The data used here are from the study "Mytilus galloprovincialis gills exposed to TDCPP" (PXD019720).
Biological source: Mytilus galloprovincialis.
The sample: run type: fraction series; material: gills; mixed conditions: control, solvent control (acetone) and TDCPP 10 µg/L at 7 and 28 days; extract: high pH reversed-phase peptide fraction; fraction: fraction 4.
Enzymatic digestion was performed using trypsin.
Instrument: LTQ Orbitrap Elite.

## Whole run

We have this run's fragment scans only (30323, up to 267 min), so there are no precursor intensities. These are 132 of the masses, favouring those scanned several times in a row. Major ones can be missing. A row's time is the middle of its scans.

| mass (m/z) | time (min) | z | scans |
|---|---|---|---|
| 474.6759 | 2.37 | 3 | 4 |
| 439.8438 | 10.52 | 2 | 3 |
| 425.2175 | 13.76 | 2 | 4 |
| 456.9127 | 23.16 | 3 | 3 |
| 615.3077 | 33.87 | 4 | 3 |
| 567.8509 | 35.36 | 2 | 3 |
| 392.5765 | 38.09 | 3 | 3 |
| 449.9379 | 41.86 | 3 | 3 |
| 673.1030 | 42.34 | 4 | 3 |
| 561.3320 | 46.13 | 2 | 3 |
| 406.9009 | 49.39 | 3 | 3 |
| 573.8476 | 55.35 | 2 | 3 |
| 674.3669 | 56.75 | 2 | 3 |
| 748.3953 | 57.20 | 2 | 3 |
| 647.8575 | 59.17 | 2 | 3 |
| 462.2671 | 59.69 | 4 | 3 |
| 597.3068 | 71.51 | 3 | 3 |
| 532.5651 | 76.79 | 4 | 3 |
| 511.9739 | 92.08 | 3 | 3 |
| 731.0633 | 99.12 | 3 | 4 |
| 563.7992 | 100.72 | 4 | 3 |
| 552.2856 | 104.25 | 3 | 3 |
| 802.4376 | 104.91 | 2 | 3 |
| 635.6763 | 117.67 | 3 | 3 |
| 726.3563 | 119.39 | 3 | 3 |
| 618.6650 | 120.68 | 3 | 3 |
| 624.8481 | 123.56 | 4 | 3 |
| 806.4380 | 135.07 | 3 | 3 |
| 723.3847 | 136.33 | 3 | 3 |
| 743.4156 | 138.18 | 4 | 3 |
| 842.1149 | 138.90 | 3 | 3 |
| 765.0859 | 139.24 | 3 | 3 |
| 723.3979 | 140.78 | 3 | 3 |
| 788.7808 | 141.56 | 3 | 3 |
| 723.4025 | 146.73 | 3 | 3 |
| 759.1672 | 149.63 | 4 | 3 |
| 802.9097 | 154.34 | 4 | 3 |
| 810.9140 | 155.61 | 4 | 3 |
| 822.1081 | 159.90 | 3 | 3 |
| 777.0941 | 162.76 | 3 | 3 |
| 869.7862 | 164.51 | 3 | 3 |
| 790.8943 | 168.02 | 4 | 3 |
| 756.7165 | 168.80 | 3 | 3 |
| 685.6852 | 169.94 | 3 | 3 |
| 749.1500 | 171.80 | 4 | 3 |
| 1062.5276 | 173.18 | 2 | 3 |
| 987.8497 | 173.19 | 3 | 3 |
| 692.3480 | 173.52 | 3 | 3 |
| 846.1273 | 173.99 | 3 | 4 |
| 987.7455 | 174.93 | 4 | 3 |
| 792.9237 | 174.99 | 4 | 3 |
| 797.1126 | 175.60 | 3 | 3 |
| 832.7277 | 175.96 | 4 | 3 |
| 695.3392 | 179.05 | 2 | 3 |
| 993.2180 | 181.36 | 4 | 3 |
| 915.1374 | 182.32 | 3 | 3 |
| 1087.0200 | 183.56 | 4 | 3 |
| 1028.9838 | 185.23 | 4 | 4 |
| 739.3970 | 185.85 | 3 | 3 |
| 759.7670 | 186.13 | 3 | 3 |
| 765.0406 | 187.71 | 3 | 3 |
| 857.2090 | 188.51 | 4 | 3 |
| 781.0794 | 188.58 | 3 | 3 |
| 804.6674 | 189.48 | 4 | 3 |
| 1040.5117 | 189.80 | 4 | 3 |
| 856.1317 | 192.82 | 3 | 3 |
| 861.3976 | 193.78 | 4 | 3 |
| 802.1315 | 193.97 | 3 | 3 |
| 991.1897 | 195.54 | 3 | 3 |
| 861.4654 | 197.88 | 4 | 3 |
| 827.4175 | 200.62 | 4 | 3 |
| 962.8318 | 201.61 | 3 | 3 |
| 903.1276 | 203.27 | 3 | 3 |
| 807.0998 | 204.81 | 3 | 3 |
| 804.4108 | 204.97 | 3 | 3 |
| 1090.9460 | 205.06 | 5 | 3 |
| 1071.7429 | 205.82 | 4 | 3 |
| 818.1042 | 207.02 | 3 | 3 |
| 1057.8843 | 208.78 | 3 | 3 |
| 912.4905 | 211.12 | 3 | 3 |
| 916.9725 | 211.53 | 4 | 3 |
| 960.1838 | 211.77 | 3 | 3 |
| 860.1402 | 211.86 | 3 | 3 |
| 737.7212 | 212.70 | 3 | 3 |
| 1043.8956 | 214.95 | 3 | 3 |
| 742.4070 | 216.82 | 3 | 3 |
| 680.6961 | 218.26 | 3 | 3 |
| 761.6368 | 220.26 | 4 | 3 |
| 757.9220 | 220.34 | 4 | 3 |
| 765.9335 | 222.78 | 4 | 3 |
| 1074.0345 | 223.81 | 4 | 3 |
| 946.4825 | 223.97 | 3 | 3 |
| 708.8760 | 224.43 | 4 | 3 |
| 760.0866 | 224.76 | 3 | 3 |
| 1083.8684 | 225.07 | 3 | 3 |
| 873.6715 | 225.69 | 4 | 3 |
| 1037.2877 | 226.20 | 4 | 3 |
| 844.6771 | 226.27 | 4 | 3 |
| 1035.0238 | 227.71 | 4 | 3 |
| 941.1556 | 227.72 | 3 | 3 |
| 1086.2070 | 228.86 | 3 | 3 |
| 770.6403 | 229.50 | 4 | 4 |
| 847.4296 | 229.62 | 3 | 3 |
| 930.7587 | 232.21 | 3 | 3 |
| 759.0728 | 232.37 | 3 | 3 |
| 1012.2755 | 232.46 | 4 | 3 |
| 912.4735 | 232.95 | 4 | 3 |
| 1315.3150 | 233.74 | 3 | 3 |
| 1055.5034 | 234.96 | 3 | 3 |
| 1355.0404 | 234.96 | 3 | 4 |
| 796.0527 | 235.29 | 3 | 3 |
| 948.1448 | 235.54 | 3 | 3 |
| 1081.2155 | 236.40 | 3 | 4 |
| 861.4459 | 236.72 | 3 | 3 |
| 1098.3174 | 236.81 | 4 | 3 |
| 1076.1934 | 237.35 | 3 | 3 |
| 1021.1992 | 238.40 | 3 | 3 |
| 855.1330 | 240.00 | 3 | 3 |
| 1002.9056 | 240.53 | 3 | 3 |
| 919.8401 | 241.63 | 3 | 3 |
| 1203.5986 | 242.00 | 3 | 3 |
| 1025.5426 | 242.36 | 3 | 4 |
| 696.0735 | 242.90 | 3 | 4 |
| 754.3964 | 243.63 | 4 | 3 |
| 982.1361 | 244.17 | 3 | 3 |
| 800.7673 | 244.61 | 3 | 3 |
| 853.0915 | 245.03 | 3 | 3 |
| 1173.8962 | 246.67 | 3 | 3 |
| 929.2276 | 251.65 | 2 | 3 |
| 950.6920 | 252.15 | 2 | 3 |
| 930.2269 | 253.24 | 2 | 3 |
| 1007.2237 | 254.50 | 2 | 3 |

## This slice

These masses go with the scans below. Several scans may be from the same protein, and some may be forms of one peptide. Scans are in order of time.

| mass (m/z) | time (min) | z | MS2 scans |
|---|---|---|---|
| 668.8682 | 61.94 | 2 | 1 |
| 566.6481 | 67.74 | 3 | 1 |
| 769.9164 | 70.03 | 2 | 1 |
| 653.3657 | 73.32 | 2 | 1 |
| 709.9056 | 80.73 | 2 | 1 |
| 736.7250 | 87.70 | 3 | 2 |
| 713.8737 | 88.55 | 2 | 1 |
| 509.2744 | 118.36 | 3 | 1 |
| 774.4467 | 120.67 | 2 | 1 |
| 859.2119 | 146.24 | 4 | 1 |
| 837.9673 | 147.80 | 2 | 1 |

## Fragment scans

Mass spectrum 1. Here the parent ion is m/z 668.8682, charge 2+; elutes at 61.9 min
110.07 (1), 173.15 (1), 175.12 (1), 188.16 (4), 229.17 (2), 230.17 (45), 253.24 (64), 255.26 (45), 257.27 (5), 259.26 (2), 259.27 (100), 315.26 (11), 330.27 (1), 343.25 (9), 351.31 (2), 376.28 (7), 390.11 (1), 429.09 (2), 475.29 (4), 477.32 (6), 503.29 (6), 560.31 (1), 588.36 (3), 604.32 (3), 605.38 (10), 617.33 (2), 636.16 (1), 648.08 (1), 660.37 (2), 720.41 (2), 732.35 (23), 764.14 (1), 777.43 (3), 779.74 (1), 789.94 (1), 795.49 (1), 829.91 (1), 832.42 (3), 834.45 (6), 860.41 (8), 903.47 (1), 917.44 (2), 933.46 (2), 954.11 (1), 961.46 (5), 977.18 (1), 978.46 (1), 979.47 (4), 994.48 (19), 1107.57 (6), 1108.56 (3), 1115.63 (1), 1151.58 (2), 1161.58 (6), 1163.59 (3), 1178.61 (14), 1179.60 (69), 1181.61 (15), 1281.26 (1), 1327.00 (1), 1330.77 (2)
Peak annotations: cleaved tag at 230.17; a1 at 315.26; b1 at 343.25; y1 at 376.28; internal-C(cam)GGD at 390.11; a2 at 475.29; y2 at 477.32; b2 at 503.29; b3 at 560.31; y3-NH3 at 588.36; y3 at 605.38; b4 at 617.33; y4 at 720.41; b5 at 732.35; y5 at 777.43; a6 at 832.42; y6 at 834.45; b6 at 860.41; b7 at 961.46; y7 at 994.48
Proposed sequence: (tmt)-LC(cam)GGDQTK(tmt) (confidence 0.99)
From: Fibrillin 1 (MGAL_10B036187, A0A8B6GUZ8)

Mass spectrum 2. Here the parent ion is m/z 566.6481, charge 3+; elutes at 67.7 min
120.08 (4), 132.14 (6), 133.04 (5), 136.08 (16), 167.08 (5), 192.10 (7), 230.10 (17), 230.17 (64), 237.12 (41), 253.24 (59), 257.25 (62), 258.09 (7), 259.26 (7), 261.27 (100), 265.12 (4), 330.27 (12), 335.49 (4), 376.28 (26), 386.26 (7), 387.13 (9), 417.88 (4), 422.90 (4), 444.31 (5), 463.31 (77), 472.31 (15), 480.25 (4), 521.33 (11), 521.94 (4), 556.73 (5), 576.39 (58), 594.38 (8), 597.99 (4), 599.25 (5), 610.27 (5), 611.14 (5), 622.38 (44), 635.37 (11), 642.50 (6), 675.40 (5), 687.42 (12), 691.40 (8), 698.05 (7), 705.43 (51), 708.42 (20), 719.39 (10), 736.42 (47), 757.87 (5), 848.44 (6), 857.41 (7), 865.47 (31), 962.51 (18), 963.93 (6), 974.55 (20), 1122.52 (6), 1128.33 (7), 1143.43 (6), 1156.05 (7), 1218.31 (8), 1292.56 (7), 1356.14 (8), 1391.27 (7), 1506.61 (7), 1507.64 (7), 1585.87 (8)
Peak annotations: C(cam) immonium at 133.04; Y immonium at 136.08; internal-PC(cam)-CO at 230.10; cleaved tag at 230.17; a2 at 237.12; internal-PC(cam) at 258.09; b2 at 265.12; y1 at 376.28; internal-PC(cam)E at 387.13; internal-K(tmt)N-CO at 444.31; y2 at 463.31; internal-K(tmt)N at 472.31; internal-YK(tmt) at 521.33; y3 at 576.39; a3 at 594.38; b3 at 622.38; internal-YK(tmt)N at 635.37; y4-H2O at 687.42; y4 at 705.43; a4 at 708.42; b4-NH3 at 719.39; b4 at 736.42; y5-NH3 at 848.44; y5 at 865.47; y6 at 962.51
Proposed sequence: TYK(tmt)NPC(cam)ELSK(tmt) (confidence 0.99)
From: Fibrillin 1 (MGAL_10B036187, A0A8B6GUZ8)

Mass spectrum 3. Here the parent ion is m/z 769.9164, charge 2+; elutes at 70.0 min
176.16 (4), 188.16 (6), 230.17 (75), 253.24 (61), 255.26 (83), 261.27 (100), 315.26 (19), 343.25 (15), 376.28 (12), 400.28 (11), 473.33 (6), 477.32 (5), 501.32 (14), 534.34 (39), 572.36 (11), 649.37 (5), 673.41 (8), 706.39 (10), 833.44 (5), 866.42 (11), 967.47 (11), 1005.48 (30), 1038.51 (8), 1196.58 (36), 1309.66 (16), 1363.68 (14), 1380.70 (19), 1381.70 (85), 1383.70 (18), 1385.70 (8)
Peak annotations: cleaved tag at 230.17; a1 at 315.26; b1 at 343.25; y1 at 376.28; b2 at 400.28; a3 at 473.33; y2 at 477.32; b3 at 501.32; y3 at 534.34; b4 at 572.36; y4 at 649.37; b5 at 673.41; y5 at 706.39; b6 at 833.44; y6 at 866.42; y7 at 967.47; b8 at 1005.48; y8 at 1038.51; y10 at 1196.58
Proposed sequence: (tmt)-IGTATC(cam)GDGTK(tmt) (confidence 0.99)
From: Fibrillin 1 (MGAL_10B036187, A0A8B6GUZ8)

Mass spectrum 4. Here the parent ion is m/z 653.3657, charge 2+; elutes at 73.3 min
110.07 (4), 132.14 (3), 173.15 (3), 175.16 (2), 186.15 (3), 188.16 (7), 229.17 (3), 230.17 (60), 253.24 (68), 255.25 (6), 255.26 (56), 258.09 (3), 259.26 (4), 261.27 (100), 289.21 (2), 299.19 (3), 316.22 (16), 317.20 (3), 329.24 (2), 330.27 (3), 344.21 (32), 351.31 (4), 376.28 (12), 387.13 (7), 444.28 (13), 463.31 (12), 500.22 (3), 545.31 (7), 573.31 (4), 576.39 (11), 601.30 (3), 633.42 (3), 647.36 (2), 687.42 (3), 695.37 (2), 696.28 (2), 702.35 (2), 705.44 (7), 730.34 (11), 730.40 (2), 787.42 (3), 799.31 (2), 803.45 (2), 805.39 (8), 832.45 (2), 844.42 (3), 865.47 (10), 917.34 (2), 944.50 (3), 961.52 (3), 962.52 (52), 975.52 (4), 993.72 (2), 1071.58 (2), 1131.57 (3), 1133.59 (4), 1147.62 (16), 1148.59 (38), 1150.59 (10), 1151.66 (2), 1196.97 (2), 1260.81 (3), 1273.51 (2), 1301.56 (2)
Compared with scan 2, the neutral mass is about 392.21 Da lighter. Shared peaks include that scan's y1, y2, y3, y4, y5 and y6. Moved by the same mass: that scan's b4 to 344.21 (b1 here).
Peak annotations: cleaved tag at 230.17; a1 at 316.22; b1 at 344.21; y1 at 376.28; internal-PC(cam)E at 387.13; y2 at 463.31; internal-PC(cam)EL at 500.22; a3 at 573.31; y3 at 576.39; b3 at 601.30; y4-H2O at 687.42; a4 at 702.35; y4 at 705.44; b4 at 730.34; y5 at 865.47; y6-H2O at 944.50; y6 at 962.52
Proposed sequence: (tmt)-NPC(cam)ELSK(tmt) (confidence 0.99)
From: Fibrillin 1 (MGAL_10B036187, A0A8B6GUZ8)

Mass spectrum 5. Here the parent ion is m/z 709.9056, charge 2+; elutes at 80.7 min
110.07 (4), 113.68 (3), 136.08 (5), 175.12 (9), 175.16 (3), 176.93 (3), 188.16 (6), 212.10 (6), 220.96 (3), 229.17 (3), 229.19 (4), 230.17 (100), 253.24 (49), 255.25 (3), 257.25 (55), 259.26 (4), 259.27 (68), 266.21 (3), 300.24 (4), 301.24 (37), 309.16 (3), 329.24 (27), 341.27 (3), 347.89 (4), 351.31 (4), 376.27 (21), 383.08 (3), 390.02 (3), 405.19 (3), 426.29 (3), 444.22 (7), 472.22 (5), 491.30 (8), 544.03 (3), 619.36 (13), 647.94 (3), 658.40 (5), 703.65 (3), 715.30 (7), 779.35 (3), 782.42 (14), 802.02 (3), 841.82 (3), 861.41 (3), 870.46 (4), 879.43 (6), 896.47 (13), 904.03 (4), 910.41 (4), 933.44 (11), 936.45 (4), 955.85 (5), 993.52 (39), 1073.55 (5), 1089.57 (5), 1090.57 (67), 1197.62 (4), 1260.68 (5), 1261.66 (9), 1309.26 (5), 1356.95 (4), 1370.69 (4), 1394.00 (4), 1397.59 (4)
Peak annotations: Y immonium at 136.08; cleaved tag at 230.17; a1 at 301.24; internal-PPN at 309.16; b1 at 329.24; y1 at 376.27; b2 at 426.29; internal-PPNY at 472.22; y2 at 491.30; y3 at 619.36; internal-PPNYQD at 715.30; y4 at 782.42; y5-NH3 at 879.43; y5 at 896.47; y6 at 993.52; y7-NH3 at 1073.55; y7 at 1090.57
Proposed sequence: (tmt)-VPPNYQDK(tmt) (confidence 0.99)
From: Fibrillin 1 (MGAL_10B036187, A0A8B6GUZ8)

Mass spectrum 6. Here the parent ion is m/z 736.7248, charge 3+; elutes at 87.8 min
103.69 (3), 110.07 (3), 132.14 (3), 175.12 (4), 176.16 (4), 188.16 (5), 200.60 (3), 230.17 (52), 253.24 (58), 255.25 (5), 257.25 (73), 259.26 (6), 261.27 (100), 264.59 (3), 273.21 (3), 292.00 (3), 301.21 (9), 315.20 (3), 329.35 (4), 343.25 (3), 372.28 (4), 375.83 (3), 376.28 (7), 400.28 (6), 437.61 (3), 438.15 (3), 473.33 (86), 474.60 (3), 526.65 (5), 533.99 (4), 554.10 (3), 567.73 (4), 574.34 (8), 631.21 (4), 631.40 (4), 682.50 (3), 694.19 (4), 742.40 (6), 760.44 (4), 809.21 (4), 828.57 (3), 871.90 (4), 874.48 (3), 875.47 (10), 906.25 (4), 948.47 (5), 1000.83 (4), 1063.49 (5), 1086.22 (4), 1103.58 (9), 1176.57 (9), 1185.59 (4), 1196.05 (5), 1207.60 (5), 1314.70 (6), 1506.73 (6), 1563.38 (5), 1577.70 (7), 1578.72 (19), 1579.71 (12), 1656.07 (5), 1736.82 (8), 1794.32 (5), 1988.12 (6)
Peak annotations: cleaved tag at 230.17; a1 at 273.21; b1 at 301.21; a2 at 372.28; y1 at 376.28; b2 at 400.28; y2 at 473.33; y6 at 948.47; y7 at 1063.49; y8 at 1176.57
Proposed sequence: (tmt)-AVC(cam)K(tmt)DIDEC(cam)ADPK(tmt) (confidence 0.99)
From: Fibrillin 1 (MGAL_10B036187, A0A8B6GUZ8)

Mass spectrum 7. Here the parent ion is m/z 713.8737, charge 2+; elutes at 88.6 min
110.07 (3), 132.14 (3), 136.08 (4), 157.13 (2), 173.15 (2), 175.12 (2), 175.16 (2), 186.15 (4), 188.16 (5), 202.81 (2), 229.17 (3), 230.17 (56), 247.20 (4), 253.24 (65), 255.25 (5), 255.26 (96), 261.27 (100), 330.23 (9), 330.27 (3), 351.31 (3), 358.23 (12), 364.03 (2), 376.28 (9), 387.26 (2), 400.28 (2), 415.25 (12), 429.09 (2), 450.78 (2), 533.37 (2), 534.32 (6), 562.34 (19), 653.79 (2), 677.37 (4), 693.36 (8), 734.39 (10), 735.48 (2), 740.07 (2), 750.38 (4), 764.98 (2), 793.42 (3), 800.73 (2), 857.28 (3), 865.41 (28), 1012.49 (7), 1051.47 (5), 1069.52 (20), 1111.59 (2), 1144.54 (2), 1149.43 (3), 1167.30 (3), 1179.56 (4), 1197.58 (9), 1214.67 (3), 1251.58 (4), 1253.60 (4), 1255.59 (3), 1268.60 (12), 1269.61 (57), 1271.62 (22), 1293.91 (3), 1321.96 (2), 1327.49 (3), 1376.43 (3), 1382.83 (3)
Peak annotations: cleaved tag at 230.17; a1 at 330.23; b1 at 358.23; y1 at 376.28; a2 at 387.26; b2 at 415.25; a3 at 534.32; y3 at 562.34; y4 at 677.37; b4 at 693.36; y5 at 734.39; b5 at 750.38; b6 at 865.41; y7 at 1012.49; b8 at 1051.47; y8 at 1069.52
Proposed sequence: (tmt)-QGFMGDGEK(tmt) (confidence 0.99)
From: Fibrillin 1 (MGAL_10B036187, A0A8B6GUZ8)

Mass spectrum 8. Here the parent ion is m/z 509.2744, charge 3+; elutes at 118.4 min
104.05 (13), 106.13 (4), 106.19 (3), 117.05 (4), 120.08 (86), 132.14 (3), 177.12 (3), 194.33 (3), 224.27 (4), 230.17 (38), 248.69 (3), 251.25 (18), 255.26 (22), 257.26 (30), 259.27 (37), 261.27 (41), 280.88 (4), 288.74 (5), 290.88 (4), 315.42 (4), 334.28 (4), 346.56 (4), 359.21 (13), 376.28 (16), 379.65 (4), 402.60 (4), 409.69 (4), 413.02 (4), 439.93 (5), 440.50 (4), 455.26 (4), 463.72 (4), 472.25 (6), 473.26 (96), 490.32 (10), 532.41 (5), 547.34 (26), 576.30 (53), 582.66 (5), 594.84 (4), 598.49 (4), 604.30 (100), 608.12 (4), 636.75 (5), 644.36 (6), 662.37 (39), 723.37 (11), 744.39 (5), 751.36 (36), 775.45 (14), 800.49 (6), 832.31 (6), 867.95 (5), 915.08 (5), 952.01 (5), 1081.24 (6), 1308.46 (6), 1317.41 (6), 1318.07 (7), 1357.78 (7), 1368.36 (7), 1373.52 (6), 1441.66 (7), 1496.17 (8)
Peak annotations: M immonium at 104.05; F immonium at 120.08; cleaved tag at 230.17; b1 at 359.21; y1 at 376.28; b2 at 473.26; y2 at 490.32; y3 at 547.34; a3 at 576.30; b3 at 604.30; y4-H2O at 644.36; y4 at 662.37; a4 at 723.37; b4 at 751.36; y5 at 775.45
Proposed sequence: (tmt)-ENMFLDGNK(tmt) (confidence 0.99)
From: Fibrillin 1 (MGAL_10B036187, A0A8B6GUZ8)

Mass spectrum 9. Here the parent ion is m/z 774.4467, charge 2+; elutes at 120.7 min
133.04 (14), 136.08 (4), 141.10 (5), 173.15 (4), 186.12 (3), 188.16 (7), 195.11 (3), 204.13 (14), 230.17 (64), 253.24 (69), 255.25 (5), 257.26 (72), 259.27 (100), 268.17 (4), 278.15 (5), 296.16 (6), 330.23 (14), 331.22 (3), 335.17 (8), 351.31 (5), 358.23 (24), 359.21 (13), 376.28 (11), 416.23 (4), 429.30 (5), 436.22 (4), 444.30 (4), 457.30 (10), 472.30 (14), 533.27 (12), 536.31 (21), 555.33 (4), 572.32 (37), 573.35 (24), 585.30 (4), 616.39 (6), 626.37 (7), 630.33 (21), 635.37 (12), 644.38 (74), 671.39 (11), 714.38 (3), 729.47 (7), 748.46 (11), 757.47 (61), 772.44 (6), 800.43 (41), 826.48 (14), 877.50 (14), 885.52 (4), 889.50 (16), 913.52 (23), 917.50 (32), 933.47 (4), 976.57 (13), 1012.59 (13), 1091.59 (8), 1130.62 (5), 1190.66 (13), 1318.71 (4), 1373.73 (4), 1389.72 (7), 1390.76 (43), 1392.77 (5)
Peak annotations: C(cam) immonium at 133.04; cleaved tag at 230.17; a1 at 330.23; b1 at 358.23; y1 at 376.28; a2 at 429.30; b2 at 457.30; y2 at 536.31; b3 at 572.32; y3 at 635.37; b4 at 671.39; y4 at 748.46; a5 at 772.44; b5 at 800.43; y5 at 877.50; a6 at 885.52; b6 at 913.52; y6 at 976.57; b7 at 1012.59; y7 at 1091.59; y8 at 1190.66
Proposed sequence: (tmt)-QVDVELVC(cam)K(tmt) (confidence 0.99)
From: Fibrillin 1 (MGAL_10B036187, A0A8B6GUZ8)

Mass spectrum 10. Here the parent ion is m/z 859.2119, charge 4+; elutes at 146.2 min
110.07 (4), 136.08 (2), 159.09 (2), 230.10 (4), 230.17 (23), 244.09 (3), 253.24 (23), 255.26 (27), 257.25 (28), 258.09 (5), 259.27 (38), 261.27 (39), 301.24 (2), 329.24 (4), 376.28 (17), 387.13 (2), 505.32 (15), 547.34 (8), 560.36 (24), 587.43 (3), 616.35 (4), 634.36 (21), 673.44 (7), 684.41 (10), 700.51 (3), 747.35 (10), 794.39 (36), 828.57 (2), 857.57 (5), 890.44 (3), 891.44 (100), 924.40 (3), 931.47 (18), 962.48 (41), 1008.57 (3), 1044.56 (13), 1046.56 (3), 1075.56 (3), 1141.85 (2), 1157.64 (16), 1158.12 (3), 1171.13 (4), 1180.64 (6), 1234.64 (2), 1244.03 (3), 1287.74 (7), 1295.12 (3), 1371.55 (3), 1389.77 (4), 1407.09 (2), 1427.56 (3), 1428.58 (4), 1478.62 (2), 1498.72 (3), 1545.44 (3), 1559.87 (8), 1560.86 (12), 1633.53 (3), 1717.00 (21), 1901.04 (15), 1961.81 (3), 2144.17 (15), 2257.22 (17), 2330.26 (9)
Peak annotations: cleaved tag at 230.17; y1 at 376.28; internal-PC(cam)E at 387.13; y2 at 505.32; b1 at 587.43; y3-H2O at 616.35; y3 at 634.36; b2 at 700.51; y4 at 794.39; b3 at 828.57; y5 at 891.44; y14^2 at 931.47; y6 at 962.48; y7 at 1075.56; b16-H2O^2 at 1171.13; b7 at 1287.74; y20-NH3^2 at 1295.12; b14 at 2144.17
Proposed sequence: (tmt)-K(tmt)IQC(cam)ALDREDTIIENTIAPC(cam)EEK(tmt) (confidence 0.99)
From: Fibrillin 1 (MGAL_10B036187, A0A8B6GUZ8)

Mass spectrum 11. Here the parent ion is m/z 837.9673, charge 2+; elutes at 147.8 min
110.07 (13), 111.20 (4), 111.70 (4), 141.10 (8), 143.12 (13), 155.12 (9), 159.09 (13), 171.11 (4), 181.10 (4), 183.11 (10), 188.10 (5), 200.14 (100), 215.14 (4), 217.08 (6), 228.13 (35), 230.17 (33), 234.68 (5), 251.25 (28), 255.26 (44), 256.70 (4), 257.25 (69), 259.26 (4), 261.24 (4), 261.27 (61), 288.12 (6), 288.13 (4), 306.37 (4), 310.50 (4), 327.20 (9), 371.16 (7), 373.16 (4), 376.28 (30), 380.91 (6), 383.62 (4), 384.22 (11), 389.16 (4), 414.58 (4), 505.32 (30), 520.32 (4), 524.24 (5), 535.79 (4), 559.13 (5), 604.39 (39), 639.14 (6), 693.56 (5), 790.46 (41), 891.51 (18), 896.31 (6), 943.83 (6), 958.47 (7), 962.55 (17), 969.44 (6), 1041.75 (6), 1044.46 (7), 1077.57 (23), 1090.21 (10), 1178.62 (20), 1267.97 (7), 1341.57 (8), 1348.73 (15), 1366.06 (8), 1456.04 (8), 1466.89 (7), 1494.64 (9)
Peak annotations: internal-GL-CO at 143.12; W immonium at 159.09; internal-GL at 171.11; a2 at 200.14; internal-LT at 215.14; internal-TD at 217.08; b2 at 228.13; cleaved tag at 230.17; internal-TDA at 288.12; internal-TW at 288.13; b3 at 327.20; y1 at 376.28; b4 at 384.22; internal-TDAT at 389.16; y2 at 505.32; y3 at 604.39; y4 at 790.46; y5 at 891.51; y6 at 962.55; y7 at 1077.57; y8 at 1178.62; y10 at 1348.73
Proposed sequence: NIVGLTDATWVEK(tmt) (confidence 0.99)
From: Fibrillin 1 (MGAL_10B036187, A0A8B6GUZ8)

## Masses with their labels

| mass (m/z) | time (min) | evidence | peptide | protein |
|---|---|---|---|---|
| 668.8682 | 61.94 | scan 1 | (tmt)-LC(cam)GGDQTK(tmt) | Fibrillin 1 (A0A8B6GUZ8) |
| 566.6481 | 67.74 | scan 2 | TYK(tmt)NPC(cam)ELSK(tmt) | Fibrillin 1 (A0A8B6GUZ8) |
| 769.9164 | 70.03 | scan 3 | (tmt)-IGTATC(cam)GDGTK(tmt) | Fibrillin 1 (A0A8B6GUZ8) |
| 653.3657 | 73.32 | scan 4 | (tmt)-NPC(cam)ELSK(tmt) | Fibrillin 1 (A0A8B6GUZ8) |
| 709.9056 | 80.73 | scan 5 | (tmt)-VPPNYQDK(tmt) | Fibrillin 1 (A0A8B6GUZ8) |
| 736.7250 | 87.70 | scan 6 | (tmt)-AVC(cam)K(tmt)DIDEC(cam)ADPK(tmt) | Fibrillin 1 (A0A8B6GUZ8) |
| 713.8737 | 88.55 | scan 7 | (tmt)-QGFMGDGEK(tmt) | Fibrillin 1 (A0A8B6GUZ8) |
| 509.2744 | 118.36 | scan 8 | (tmt)-ENMFLDGNK(tmt) | Fibrillin 1 (A0A8B6GUZ8) |
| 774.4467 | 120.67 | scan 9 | (tmt)-QVDVELVC(cam)K(tmt) | Fibrillin 1 (A0A8B6GUZ8) |
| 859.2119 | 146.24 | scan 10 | (tmt)-K(tmt)IQC(cam)ALDREDTIIENTIAPC(cam)EEK(tmt) | Fibrillin 1 (A0A8B6GUZ8) |
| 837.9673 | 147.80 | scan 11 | NIVGLTDATWVEK(tmt) | Fibrillin 1 (A0A8B6GUZ8) |

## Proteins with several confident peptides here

- Scans 1, 2, 3, 4, 5, 6, 7, 8, 9, 10 and 11: 11 peptides of Fibrillin 1 (MGAL_10B036187, A0A8B6GUZ8). These scans cover residues 287-294, 449-461, 547-559, 624-631, 825-833, 900-908, 996-1006, 1134-1156, 1261-1270 and 1338-1346 of its 1369 residues.